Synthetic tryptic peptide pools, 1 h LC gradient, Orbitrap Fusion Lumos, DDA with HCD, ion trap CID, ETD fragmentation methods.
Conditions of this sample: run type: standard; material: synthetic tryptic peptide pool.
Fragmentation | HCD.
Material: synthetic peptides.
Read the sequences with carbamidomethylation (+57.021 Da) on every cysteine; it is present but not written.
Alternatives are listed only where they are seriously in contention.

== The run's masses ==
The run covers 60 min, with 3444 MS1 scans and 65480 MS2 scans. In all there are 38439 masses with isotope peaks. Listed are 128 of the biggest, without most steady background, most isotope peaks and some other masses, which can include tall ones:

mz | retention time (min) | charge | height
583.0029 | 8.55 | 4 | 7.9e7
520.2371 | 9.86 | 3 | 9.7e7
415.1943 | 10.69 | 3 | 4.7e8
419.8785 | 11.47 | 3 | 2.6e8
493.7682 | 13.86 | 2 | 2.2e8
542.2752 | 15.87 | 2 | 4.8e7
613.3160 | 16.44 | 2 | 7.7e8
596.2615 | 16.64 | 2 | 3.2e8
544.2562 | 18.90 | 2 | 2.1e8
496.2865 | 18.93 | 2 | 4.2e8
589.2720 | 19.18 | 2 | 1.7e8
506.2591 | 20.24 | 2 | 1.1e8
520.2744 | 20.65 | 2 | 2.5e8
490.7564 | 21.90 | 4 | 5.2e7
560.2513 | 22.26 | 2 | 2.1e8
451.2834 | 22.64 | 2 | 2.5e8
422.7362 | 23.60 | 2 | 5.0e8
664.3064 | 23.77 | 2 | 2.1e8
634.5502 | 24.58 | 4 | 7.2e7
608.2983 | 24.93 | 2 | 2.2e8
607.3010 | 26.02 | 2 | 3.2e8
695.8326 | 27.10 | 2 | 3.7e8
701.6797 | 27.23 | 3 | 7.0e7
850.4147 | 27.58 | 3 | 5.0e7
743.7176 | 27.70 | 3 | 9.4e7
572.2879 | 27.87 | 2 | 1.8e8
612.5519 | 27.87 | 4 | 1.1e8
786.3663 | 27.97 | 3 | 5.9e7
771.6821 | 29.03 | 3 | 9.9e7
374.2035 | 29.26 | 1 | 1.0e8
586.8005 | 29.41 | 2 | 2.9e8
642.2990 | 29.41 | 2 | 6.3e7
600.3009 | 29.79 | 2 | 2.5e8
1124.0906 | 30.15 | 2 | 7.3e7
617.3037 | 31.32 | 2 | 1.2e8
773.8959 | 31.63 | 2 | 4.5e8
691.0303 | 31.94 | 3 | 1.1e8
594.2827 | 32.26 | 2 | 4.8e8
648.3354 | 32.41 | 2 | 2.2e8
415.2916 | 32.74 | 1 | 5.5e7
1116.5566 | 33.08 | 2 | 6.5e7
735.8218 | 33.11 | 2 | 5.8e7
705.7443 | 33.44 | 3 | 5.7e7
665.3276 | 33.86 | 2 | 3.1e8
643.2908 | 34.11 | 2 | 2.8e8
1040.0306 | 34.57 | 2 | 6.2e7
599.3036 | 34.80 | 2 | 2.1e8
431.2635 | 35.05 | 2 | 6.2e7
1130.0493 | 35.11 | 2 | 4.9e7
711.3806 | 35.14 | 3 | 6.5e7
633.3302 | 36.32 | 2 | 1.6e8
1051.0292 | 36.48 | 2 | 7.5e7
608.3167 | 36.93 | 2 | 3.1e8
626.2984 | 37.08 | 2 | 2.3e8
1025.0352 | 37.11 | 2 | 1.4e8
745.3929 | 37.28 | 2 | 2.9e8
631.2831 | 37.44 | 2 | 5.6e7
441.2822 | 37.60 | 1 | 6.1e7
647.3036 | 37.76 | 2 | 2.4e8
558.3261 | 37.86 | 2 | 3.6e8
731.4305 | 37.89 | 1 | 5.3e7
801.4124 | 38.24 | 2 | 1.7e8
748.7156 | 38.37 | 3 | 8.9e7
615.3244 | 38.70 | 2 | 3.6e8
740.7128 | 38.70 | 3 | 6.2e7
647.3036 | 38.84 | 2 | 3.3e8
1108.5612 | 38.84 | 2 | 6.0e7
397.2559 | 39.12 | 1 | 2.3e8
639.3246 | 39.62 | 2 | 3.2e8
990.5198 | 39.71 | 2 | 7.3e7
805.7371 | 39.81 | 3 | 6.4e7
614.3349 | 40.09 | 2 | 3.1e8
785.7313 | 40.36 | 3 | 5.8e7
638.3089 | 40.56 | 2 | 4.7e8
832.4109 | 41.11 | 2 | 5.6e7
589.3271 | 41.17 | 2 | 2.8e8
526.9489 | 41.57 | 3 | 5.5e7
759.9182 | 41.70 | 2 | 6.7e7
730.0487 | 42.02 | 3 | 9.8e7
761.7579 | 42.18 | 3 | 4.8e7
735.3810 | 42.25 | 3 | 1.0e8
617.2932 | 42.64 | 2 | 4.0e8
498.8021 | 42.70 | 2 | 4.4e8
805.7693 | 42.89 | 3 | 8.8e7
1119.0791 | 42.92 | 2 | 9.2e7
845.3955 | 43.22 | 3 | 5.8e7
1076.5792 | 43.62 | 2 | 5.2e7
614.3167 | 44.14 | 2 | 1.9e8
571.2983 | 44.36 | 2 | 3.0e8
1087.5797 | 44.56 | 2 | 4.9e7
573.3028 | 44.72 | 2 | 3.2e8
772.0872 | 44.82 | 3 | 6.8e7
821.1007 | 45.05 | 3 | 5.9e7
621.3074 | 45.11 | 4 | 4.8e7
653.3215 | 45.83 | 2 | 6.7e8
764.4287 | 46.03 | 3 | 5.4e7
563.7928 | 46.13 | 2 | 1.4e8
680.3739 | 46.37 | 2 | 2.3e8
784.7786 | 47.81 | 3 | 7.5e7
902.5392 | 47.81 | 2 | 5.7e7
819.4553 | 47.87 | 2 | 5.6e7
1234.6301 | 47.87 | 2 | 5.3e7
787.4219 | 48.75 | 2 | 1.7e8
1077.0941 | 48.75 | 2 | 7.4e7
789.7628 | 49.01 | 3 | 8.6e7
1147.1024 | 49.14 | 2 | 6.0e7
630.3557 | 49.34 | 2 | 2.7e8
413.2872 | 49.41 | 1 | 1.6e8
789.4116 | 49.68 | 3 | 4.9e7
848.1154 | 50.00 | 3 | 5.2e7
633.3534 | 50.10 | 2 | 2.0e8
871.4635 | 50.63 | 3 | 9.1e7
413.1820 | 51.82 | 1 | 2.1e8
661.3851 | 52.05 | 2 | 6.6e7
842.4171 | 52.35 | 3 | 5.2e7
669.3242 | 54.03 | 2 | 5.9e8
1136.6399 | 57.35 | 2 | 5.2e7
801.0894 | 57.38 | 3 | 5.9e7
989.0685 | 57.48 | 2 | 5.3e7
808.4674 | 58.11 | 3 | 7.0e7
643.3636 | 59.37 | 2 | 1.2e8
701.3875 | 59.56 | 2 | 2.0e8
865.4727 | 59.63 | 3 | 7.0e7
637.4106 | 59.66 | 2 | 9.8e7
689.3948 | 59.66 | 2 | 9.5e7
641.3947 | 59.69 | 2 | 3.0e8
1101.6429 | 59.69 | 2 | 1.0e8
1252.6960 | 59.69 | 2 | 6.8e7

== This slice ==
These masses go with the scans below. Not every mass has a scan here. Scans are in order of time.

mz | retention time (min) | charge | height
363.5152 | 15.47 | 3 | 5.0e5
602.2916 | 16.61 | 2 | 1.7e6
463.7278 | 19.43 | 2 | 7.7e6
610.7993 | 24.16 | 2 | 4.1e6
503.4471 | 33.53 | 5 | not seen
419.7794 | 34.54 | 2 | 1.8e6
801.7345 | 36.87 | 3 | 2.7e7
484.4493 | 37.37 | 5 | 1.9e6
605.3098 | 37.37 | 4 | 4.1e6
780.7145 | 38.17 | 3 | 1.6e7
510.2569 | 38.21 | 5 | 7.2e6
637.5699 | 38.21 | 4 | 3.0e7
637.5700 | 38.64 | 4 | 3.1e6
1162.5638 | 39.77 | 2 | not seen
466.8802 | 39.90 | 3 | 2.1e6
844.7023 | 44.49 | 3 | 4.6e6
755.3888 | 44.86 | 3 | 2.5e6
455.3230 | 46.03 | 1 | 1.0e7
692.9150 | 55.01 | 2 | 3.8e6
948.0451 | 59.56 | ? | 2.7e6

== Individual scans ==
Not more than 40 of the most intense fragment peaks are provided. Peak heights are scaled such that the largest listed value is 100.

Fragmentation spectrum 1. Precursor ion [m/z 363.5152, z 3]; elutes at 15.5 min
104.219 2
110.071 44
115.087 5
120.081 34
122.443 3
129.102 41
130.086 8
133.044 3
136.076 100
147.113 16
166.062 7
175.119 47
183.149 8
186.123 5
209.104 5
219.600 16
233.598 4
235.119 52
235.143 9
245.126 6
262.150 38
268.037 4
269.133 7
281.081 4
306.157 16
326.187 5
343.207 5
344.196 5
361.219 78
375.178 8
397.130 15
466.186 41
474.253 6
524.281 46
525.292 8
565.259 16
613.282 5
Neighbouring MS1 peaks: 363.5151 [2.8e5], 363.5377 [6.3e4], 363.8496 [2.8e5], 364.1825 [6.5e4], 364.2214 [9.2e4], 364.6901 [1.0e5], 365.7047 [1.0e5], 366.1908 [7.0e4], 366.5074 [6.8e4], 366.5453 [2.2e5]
Marked peaks: 175.119 is y1 +R | 262.150 is y2 +S | 361.219 is y3 +V | 524.281 is y4 +Y | 235.119 is b2 +PH | 306.157 is b3 +A | 466.186 is b4 +C | 233.598 is b4 2+ | 565.259 is b5 +V | 245.126 is y2-NH3 | 343.207 is y3-H2O | 344.196 is y3-NH3 | 209.104 is int(HA) | 110.071 is imm(H) | 133.044 is imm(C(cam)) | 136.076 is imm(Y) | 525.292 is y4 M+1
ID: PHACVYVSR
Conf.: 99%

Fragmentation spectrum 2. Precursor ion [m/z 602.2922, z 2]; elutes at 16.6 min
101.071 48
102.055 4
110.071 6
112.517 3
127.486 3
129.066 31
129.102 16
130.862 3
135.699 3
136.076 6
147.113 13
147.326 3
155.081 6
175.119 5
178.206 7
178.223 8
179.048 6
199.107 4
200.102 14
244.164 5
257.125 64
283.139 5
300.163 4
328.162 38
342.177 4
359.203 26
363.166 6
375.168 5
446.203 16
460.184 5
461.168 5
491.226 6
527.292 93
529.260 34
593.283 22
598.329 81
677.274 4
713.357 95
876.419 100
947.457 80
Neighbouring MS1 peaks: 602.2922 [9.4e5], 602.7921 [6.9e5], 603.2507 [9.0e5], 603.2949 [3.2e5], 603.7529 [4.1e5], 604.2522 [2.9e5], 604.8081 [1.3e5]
Marked peaks: 175.119 is y1 +R | 359.203 is y3 +PS | 527.292 is y5 +PA | 598.329 is y6 +A | 713.357 is y7 +D | 876.419 is y8 +Y | 947.457 is y9 +A | 257.125 is b2 +QQ | 328.162 is b3 +A | 491.226 is b4 +Y | 342.177 is y3-NH3 | 529.260 is y10-H2O 2+ | 101.071 is a1 | 300.163 is a3 | 593.283 is precursor-H2O 2+ | 200.102 is int(QA) | 363.166 is int(QAY) | 136.076 is imm(Y)
ID: QQAYDAPAPSR
Conf.: 99%

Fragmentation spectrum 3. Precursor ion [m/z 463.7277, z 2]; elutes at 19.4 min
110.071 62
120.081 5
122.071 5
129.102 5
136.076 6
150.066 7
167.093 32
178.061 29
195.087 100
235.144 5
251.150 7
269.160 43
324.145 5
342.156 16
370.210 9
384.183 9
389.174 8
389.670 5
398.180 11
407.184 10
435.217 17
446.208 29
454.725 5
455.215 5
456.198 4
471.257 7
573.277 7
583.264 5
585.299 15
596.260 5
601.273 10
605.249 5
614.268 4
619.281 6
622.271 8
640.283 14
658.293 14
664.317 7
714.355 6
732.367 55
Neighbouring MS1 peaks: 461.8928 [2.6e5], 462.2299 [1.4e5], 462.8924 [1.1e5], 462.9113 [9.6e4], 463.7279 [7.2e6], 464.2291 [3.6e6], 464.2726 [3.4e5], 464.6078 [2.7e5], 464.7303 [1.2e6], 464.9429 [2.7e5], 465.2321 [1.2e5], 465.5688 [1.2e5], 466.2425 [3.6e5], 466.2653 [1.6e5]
Marked peaks: 269.160 is y2 +HL | 370.210 is y3 +T | 471.257 is y4 +T | 585.299 is y5 +N | 732.367 is y6 +F | 435.217 is y7 2+ +H | 195.087 is b2 +GH | 342.156 is b3 +F | 456.198 is b4 +N | 658.293 is b6 +TT | 398.180 is b7 2+ +H | 251.150 is y2-H2O | 714.355 is y6-H2O | 324.145 is b3-H2O | 640.283 is b6-H2O | 389.174 is b7-H2O 2+ | 389.670 is b7-NH3 2+ | 167.093 is a2 | 454.725 is precursor-H2O 2+ | 455.215 is precursor-NH3 2+ | 110.071 is imm(H) | 120.081 is imm(F)
ID: GHFNTTHL
Conf.: 99%

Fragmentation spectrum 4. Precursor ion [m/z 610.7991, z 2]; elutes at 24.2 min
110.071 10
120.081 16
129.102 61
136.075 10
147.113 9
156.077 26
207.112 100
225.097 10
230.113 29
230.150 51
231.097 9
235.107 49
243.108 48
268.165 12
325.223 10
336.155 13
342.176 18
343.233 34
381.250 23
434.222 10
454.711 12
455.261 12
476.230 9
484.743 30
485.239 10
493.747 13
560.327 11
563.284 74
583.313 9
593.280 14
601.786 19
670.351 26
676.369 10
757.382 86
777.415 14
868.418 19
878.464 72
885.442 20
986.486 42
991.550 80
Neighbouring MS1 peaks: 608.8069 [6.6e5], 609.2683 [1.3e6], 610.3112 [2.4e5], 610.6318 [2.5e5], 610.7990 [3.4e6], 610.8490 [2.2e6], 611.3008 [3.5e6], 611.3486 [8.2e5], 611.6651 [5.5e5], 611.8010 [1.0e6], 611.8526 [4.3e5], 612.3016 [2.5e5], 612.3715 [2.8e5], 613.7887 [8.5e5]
Marked peaks: 156.077 is y1 +H | 243.108 is y2 +S | 342.176 is y3 +V | 455.261 is y4 +L | 583.313 is y5 +Q | 670.351 is y6 +S | 757.382 is y7 +S | 885.442 is y8 +Q | 986.486 is y9 +T | 493.747 is y9 2+ | 235.107 is b2 +SF | 336.155 is b3 +T | 225.097 is y2-H2O | 868.418 is y8-NH3 | 434.222 is y8-H2O 2+ | 484.743 is y9-H2O 2+ | 485.239 is y9-NH3 2+ | 207.112 is a2 | 230.113 is int(TQ) | 110.071 is imm(H) | 120.081 is imm(F)
ID: SFTQSSQLVSH
Conf.: 99%

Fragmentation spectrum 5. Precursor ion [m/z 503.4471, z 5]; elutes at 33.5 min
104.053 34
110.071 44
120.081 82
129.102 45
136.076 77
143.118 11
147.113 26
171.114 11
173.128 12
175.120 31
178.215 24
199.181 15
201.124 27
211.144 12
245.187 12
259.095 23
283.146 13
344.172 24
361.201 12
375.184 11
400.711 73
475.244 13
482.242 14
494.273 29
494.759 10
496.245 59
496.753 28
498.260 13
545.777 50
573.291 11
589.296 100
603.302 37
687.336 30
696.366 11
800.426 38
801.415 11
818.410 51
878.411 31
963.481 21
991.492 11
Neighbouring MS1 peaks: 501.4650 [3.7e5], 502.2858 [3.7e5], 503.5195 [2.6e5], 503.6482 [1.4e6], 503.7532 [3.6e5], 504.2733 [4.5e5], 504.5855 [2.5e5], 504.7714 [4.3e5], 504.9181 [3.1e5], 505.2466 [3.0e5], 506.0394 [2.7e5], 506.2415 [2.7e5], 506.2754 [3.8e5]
Marked peaks: 175.120 is y1 +R | 361.201 is y2 +W | 498.260 is y3 +H | 375.184 is y5 2+ +NH | 878.411 is y6 +E | 991.492 is y7 +L | 496.245 is y7 2+ | 545.777 is y8 2+ +V | 589.296 is y9 2+ +S | 573.291 is b5 | 687.336 is b6 +N | 344.172 is b6 2+ | 800.426 is b7 +L | 400.711 is b7 2+ | 963.481 is b8 +Y | 482.242 is b8 2+ | 603.302 is b10 2+ +QN | 818.410 is b14 2+ | 104.053 is imm(M) | 110.071 is imm(H) | 136.076 is imm(Y) | 496.753 is y7 2+ M+1
ID: NHHLANLYQNMSVLENHHWR
Conf.: 99%

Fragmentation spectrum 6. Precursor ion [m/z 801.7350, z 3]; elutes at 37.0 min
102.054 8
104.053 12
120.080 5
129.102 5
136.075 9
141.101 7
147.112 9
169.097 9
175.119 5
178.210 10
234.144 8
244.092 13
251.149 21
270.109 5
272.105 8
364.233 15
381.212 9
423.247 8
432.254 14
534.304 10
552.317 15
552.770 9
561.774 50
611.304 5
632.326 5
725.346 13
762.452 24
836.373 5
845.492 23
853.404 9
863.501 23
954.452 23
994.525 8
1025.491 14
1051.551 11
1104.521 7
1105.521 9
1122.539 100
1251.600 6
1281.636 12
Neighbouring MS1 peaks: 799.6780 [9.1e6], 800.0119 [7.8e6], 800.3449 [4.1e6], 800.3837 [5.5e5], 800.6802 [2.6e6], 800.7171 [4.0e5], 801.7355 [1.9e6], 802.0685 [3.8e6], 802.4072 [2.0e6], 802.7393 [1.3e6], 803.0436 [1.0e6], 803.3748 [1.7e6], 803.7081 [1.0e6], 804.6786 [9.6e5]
Marked peaks: 147.112 is y1 +K | 234.144 is y2 +S | 381.212 is y3 +F | 611.304 is y5 +TE | 725.346 is y6 +N | 853.404 is y7 +Q | 954.452 is y8 +T | 1025.491 is y9 +A | 1122.539 is y10 +P | 561.774 is y10 2+ | 1251.600 is y11 +E | 251.149 is b2 +LH | 364.233 is b3 +L | 552.317 is b5 +TS | 762.452 is b7 +PI | 863.501 is b8 +T | 432.254 is b8 2+ | 994.525 is b9 +M | 1051.551 is b10 +G | 1281.636 is b12 +TE | 129.102 is y1-H2O | 836.373 is y7-NH3 | 1104.521 is y10-H2O | 1105.521 is y10-NH3 | 552.770 is y10-H2O 2+ | 534.304 is b5-H2O | 845.492 is b8-H2O | 423.247 is b8-H2O 2+ | 632.326 is b12-H2O 2+ | 141.101 is int(PA-CO) | 169.097 is int(PA) | 102.054 is imm(E) | 104.053 is imm(M) | 120.080 is imm(F)
ID: LHLTSPITMGTEPATQNTEFSK
Conf.: 99%

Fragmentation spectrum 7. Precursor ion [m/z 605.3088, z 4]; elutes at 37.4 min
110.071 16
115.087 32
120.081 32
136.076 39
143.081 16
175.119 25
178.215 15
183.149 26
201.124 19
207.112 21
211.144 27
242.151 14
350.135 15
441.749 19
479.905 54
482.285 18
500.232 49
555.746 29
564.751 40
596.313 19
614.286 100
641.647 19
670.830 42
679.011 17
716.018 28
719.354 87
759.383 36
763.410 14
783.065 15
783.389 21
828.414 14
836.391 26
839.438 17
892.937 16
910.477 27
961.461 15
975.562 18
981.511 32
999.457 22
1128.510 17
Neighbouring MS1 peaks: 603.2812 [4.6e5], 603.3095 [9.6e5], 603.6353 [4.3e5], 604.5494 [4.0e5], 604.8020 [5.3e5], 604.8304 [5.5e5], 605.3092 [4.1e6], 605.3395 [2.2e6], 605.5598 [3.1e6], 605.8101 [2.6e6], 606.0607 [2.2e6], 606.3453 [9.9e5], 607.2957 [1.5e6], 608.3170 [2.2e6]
Marked peaks: 175.119 is y1 +R | 482.285 is y4 +GHL | 836.391 is y7 +GCH | 999.457 is y8 +Y | 500.232 is y8 2+ | 1128.510 is y9 +E | 564.751 is y9 2+ | 614.286 is y10 2+ +V | 670.830 is y11 2+ +L | 719.354 is y12 2+ +P | 479.905 is y12 3+ | 828.414 is y14 2+ +FA | 892.937 is y15 2+ +E | 961.461 is y16 2+ +H | 679.011 is y17 3+ +L | 759.383 is y19 3+ +IQ | 783.065 is y20 3+ +A | 143.081 is b2 +AA | 763.410 is b7 | 910.477 is b8 +F | 981.511 is b9 +A | 555.746 is y9-H2O 2+ | 115.087 is a2 | 183.149 is int(PL-CO) | 211.144 is int(PL) | 242.151 is int(IQ) | 350.135 is int(EYG) | 110.071 is imm(H) | 120.081 is imm(F) | 136.076 is imm(Y) | 783.389 is y20 3+ M+1
ID: AAIQLHEFAPLVEYGCHGHLR
Conf.: 99%

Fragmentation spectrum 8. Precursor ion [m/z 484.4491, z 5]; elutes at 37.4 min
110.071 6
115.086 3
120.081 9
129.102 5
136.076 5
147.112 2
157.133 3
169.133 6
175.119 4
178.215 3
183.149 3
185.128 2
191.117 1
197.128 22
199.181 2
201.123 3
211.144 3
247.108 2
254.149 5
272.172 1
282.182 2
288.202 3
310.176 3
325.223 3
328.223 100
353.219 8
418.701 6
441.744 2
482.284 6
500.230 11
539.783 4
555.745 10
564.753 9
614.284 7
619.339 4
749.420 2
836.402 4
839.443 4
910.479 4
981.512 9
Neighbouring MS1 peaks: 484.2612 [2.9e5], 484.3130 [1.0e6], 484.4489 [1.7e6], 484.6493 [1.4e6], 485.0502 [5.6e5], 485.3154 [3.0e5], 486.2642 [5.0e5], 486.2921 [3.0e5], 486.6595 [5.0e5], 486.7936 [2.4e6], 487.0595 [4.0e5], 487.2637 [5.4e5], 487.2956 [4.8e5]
Same neutral mass as scan 7, at another charge and at about the same time. The peaks in common include scan 7's b8, b9, y1, y4, y7, y8 2+, y9 2+ and y10 2+.
Marked peaks: 175.119 is y1 +R | 288.202 is y2 +L | 482.284 is y4 +GH | 619.339 is y5 +H | 310.176 is y5 2+ | 836.402 is y7 +GC | 418.701 is y7 2+ | 500.230 is y8 2+ +Y | 564.753 is y9 2+ +E | 614.284 is y10 2+ +V | 910.479 is b8 | 981.512 is b9 +A | 539.783 is b10 2+ +P | 555.745 is y9-H2O 2+ | 115.086 is a2 | 282.182 is int(APL) | 110.071 is imm(H) | 120.081 is imm(F) | 136.076 is imm(Y)
ID: AAIQLHEFAPLVEYGCHGHLR
Conf.: 99%

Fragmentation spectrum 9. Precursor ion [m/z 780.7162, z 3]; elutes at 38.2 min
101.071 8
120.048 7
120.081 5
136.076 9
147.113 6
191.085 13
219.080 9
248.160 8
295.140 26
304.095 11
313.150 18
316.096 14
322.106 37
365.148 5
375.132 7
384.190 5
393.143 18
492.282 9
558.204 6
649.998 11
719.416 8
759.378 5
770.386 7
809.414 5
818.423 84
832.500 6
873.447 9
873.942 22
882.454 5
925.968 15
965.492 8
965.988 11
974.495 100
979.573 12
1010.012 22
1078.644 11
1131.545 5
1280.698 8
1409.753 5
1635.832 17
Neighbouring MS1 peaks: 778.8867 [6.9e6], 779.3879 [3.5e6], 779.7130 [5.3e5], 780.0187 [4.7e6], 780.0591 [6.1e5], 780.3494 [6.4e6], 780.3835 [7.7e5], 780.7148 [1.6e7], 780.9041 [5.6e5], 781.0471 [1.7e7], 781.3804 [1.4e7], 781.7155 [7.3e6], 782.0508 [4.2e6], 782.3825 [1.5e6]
Marked peaks: 147.113 is y1 +K | 248.160 is y2 +T | 492.282 is y4 +PF | 719.416 is y6 +RA | 832.500 is y7 +L | 979.573 is y8 +F | 1078.644 is y9 +V | 1280.698 is y11 +SD | 1409.753 is y12 +E | 1635.832 is y14 +PE | 818.423 is y14 2+ | 882.454 is y15 2+ +Q | 925.968 is y16 2+ +S | 974.495 is y17 2+ +P | 1010.012 is y18 2+ +A | 322.106 is b3 +SSM[Oxidation] | 393.143 is b4 +A | 809.414 is y14-H2O 2+ | 873.447 is y15-H2O 2+ | 873.942 is y15-NH3 2+ | 965.492 is y17-H2O 2+ | 965.988 is y17-NH3 2+ | 304.095 is b3-H2O | 375.132 is b4-H2O | 365.148 is a4 | 759.378 is precursor-CH4SO 3+ | 191.085 is int(M[Oxidation]A-CO) | 219.080 is int(M[Oxidation]A) | 295.140 is int(PSQ-H2O) | 313.150 is int(PSQ) | 384.190 is int(APSQ) | 558.204 is int(PEESD) | 101.071 is imm(Q) | 120.081 is imm(F)
ID: SSM[Oxidation]APSQPEESDVFLRAPFTK
Conf.: 90%

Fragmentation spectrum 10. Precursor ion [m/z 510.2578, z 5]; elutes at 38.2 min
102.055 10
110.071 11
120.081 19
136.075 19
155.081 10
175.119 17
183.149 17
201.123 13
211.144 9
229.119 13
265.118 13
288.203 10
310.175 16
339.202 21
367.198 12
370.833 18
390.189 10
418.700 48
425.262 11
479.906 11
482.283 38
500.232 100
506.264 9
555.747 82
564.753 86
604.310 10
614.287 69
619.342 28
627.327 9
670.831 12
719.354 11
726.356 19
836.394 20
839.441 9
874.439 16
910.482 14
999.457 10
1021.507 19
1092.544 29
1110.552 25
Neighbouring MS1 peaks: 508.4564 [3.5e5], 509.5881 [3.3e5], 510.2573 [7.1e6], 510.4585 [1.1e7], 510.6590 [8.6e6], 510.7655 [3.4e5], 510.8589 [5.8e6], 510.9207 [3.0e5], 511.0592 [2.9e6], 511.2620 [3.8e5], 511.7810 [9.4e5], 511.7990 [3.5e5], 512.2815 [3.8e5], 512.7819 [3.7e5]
Compared with scan 8, this peptide measures about 129.04 Da heavier. The peaks in common include scan 8's y4, y5, y5 2+, y7, y7 2+, y8 2+, y9 2+ and y10 2+. Moved by the same mass, divided by the ion's charge: that scan's b9 to 1110.552 (b10 here), b10 2+ to 604.310 (b11 2+ here).
Marked peaks: 175.119 is y1 +R | 288.203 is y2 +L | 425.262 is y3 +H | 482.283 is y4 +G | 619.342 is y5 +H | 310.175 is y5 2+ | 390.189 is y6 2+ +C | 836.394 is y7 +G | 418.700 is y7 2+ | 999.457 is y8 +Y | 500.232 is y8 2+ | 564.753 is y9 2+ +E | 614.287 is y10 2+ +V | 670.831 is y11 2+ +L | 719.354 is y12 2+ +P | 479.906 is y12 3+ | 1110.552 is b10 | 604.310 is b11 2+ +P | 555.747 is y9-H2O 2+ | 367.198 is b4-H2O | 874.439 is b8-H2O | 1021.507 is b9-H2O | 1092.544 is b10-H2O | 102.055 is a1 | 183.149 is int(PL-CO) | 201.123 is int(VE-CO) | 211.144 is int(PL) | 229.119 is int(VE) | 110.071 is imm(H) | 120.081 is imm(F) | 136.075 is imm(Y)
ID: EAAIQLHEFAPLVEYGCHGHLR
Conf.: 99%

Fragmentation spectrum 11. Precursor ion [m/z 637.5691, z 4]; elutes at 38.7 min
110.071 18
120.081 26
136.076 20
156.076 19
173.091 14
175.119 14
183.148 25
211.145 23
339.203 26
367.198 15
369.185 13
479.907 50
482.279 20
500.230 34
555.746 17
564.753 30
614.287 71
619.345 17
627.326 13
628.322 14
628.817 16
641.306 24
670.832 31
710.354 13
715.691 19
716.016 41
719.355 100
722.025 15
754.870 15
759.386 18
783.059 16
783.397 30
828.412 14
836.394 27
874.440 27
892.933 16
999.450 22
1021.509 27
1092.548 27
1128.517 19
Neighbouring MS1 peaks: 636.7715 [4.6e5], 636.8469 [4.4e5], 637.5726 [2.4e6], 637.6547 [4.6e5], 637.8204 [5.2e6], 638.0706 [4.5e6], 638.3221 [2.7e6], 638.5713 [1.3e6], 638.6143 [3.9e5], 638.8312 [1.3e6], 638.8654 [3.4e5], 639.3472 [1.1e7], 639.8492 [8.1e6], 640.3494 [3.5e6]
Same neutral mass as scan 10, in a different charge state and at about the same time. Shared peaks include scan 10's y7, y8, y8 2+, y9 2+, y10 2+, y11 2+, y12 2+ and y12 3+.
Marked peaks: 175.119 is y1 +R | 482.279 is y4 +GHL | 619.345 is y5 +H | 836.394 is y7 +GC | 999.450 is y8 +Y | 500.230 is y8 2+ | 1128.517 is y9 +E | 564.753 is y9 2+ | 614.287 is y10 2+ +V | 670.832 is y11 2+ +L | 719.355 is y12 2+ +P | 479.907 is y12 3+ | 754.870 is y13 2+ +A | 828.412 is y14 2+ +F | 892.933 is y15 2+ +E | 641.306 is y16 3+ +H | 759.386 is y19 3+ +IQL | 783.059 is y20 3+ +A | 555.746 is y9-H2O 2+ | 710.354 is y12-H2O 2+ | 367.198 is b4-H2O | 874.440 is b8-H2O | 1021.509 is b9-H2O | 1092.548 is b10-H2O | 173.091 is a2 | 183.148 is int(PL-CO) | 211.145 is int(PL) | 110.071 is imm(H) | 120.081 is imm(F) | 136.076 is imm(Y) | 783.397 is y20 3+ M+1
ID: EAAIQLHEFAPLVEYGCHGHLR
Conf.: 99%

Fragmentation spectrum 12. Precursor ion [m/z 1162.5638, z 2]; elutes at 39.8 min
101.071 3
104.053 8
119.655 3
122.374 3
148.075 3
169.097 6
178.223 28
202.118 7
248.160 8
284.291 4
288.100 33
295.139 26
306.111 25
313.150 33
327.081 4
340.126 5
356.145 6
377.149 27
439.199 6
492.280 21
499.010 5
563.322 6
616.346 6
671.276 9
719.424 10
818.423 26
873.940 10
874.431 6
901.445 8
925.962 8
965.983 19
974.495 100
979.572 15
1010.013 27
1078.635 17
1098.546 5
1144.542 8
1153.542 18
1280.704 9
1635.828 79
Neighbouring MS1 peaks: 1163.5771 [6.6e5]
Against scan 9, the neutral mass is about 16.01 Da lighter. The peaks in common include scan 9's y8, y9, y11, y14, y14 2+, y16 2+, y17 2+ and y18 2+.
Marked peaks: 248.160 is y2 +TK | 492.280 is y4 +PF | 563.322 is y5 +A | 719.424 is y6 +R | 979.572 is y8 +FL | 1078.635 is y9 +V | 1280.704 is y11 +SD | 1635.828 is y14 +PEE | 818.423 is y14 2+ | 925.962 is y16 2+ +SQ | 974.495 is y17 2+ +P | 1010.013 is y18 2+ +A | 306.111 is b3 +SSM | 377.149 is b4 +A | 873.940 is y15-NH3 2+ | 965.983 is y17-NH3 2+ | 288.100 is b3-H2O | 671.276 is b7-H2O | 1153.542 is precursor-H2O 2+ | 169.097 is int(AP) | 295.139 is int(PSQ-H2O) | 313.150 is int(PSQ) | 356.145 is int(PEE) | 101.071 is imm(Q) | 104.053 is imm(M) | 874.431 is y15-NH3 2+ M+1
ID: SSMAPSQPEESDVFLRAPFTK
Conf.: 99%

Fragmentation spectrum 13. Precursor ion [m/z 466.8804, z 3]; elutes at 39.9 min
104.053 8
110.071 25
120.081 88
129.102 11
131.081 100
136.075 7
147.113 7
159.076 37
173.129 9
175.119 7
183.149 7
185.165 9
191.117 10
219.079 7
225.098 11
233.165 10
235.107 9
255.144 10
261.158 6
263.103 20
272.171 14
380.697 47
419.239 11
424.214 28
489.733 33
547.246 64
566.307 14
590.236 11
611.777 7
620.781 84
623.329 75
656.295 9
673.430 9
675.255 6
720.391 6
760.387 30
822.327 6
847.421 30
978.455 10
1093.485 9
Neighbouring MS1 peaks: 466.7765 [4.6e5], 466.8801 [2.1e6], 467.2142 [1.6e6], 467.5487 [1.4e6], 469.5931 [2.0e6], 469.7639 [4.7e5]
Marked peaks: 175.119 is y1 +R | 272.171 is y2 +P | 419.239 is y3 +F | 566.307 is y4 +F | 623.329 is y5 +G | 760.387 is y6 +H | 380.697 is y6 2+ | 847.421 is y7 +S | 424.214 is y7 2+ | 978.455 is y8 +M | 489.733 is y8 2+ | 1093.485 is y9 +D | 547.246 is y9 2+ | 620.781 is y10 2+ +F | 656.295 is y11 2+ +A | 159.076 is b2 +SA | 255.144 is y2-NH3 | 611.777 is y10-H2O 2+ | 131.081 is a2 | 219.079 is int(MS) | 225.098 is int(SH) | 235.107 is int(FD-CO) | 263.103 is int(FD) | 104.053 is imm(M) | 110.071 is imm(H) | 120.081 is imm(F)
ID: SAFDMSHGFFPR
Conf.: 99%

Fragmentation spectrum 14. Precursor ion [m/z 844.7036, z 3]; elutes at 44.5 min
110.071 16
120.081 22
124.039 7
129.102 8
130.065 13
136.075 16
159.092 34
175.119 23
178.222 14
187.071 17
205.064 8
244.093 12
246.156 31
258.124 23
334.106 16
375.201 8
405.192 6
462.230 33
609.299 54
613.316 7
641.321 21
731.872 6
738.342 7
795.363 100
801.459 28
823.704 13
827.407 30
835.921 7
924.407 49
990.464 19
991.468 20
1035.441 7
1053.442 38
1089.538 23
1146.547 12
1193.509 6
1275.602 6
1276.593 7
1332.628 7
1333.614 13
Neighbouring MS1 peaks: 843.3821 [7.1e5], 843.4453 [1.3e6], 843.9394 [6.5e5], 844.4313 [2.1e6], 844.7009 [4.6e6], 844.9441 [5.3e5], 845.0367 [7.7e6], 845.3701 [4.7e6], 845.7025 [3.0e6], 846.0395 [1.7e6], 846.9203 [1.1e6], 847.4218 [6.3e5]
Marked peaks: 175.119 is y1 +R | 246.156 is y2 +A | 375.201 is y3 +E | 462.230 is y4 +S | 609.299 is y5 +F | 738.342 is y6 +E | 795.363 is y7 +G | 924.407 is y8 +E | 1053.442 is y9 +E | 258.124 is b2 +WA | 405.192 is b3 +F | 641.321 is b5 +VH | 827.407 is b6 +W | 990.464 is b7 +Y | 1089.538 is b8 +V | 1146.547 is b9 +G | 1275.602 is b10 +E | 1332.628 is b11 +G | 1035.441 is y9-H2O | 1193.509 is y11-CH4SO | 613.316 is a5 | 187.071 is int(GE) | 205.064 is int(GM[Oxidation]) | 244.093 is int(GEG) | 334.106 is int(EGM[Oxidation]) | 110.071 is imm(H) | 120.081 is imm(F) | 136.075 is imm(Y) | 159.092 is imm(W) | 991.468 is b7 M+1 | 1276.593 is b10 M+1
ID: WAFVHWYVGEGM[Oxidation]EEGEFSEAR
Conf.: 99%

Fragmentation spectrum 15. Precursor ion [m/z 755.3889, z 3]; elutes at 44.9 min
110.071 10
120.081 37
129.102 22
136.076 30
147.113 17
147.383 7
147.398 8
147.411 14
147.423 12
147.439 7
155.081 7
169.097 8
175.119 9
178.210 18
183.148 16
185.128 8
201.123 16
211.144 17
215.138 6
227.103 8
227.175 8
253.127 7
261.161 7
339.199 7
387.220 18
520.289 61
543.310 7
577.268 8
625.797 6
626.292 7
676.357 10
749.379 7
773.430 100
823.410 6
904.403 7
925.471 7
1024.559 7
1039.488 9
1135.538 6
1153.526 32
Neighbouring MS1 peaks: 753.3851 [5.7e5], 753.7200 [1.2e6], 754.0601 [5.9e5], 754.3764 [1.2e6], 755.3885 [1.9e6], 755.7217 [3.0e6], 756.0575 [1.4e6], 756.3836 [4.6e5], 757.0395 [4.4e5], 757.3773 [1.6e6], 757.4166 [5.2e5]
Marked peaks: 253.127 is y2 +PH | 520.289 is y5 +PLG | 773.430 is y8 +PGV | 387.220 is y8 2+ | 676.357 is b5 | 823.410 is b6 +F | 1039.488 is b8 +TD | 1153.526 is b9 +N | 577.268 is b9 2+ | 625.797 is b10 2+ +P | 1135.538 is b9-H2O | 749.379 is precursor-H2O 3+ | 155.081 is int(PG) | 169.097 is int(PA) | 183.148 is int(PL-CO) | 211.144 is int(PL) | 261.161 is int(IF) | 339.199 is int(PAAV) | 110.071 is imm(H) | 120.081 is imm(F) | 136.076 is imm(Y) | 626.292 is b10 2+ M+1
ID: VHYYIFTDNPAAVPGVPLGPH
Conf.: 90%

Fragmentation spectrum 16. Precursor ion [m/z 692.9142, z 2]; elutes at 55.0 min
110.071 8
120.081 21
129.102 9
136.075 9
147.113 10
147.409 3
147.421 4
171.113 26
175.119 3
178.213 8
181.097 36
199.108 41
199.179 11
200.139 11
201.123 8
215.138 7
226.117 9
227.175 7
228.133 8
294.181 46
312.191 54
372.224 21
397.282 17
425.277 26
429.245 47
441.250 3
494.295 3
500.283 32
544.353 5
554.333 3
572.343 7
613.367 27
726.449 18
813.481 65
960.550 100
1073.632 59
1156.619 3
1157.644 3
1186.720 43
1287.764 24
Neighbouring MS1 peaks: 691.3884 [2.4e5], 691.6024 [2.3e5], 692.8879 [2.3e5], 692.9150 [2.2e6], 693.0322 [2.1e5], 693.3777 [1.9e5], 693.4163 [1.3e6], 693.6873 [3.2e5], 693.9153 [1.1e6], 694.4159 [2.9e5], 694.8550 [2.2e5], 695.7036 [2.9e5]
Marked peaks: 147.113 is y1 +K | 372.224 is y3 +PQ | 429.245 is y4 +G | 500.283 is y5 +A | 613.367 is y6 +L | 726.449 is y7 +L | 813.481 is y8 +S | 960.550 is y9 +F | 1073.632 is y10 +L | 1186.720 is y11 +L | 1287.764 is y12 +T | 199.108 is b2 +PT | 312.191 is b3 +L | 425.277 is b4 +L | 572.343 is b5 +F | 129.102 is y1-H2O | 181.097 is b2-H2O | 294.181 is b3-H2O | 554.333 is b5-H2O | 171.113 is a2 | 397.282 is a4 | 544.353 is a5 | 199.179 is int(LL-CO) | 201.123 is int(SL) | 215.138 is int(TL) | 226.117 is int(PQ) | 227.175 is int(LL) | 120.081 is imm(F)
ID: PTLLFSLLAGPQK
Conf.: 99%

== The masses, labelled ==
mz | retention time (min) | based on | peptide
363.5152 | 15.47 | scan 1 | PHACVYVSR
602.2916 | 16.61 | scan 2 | QQAYDAPAPSR
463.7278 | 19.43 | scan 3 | GHFNTTHL
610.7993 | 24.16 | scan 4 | SFTQSSQLVSH
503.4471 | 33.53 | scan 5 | NHHLANLYQNMSVLENHHWR
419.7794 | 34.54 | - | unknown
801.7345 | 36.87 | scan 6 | LHLTSPITMGTEPATQNTEFSK
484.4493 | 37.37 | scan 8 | AAIQLHEFAPLVEYGCHGHLR
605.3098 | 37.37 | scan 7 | AAIQLHEFAPLVEYGCHGHLR
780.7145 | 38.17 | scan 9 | SSM[Oxidation]APSQPEESDVFLRAPFTK
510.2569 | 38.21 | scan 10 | EAAIQLHEFAPLVEYGCHGHLR
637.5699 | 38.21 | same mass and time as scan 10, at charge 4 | EAAIQLHEFAPLVEYGCHGHLR
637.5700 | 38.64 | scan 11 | EAAIQLHEFAPLVEYGCHGHLR
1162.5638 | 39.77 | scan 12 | SSMAPSQPEESDVFLRAPFTK
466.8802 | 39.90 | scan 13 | SAFDMSHGFFPR
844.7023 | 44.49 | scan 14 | WAFVHWYVGEGM[Oxidation]EEGEFSEAR
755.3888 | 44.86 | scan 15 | VHYYIFTDNPAAVPGVPLGPH
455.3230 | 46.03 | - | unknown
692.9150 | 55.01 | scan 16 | PTLLFSLLAGPQK
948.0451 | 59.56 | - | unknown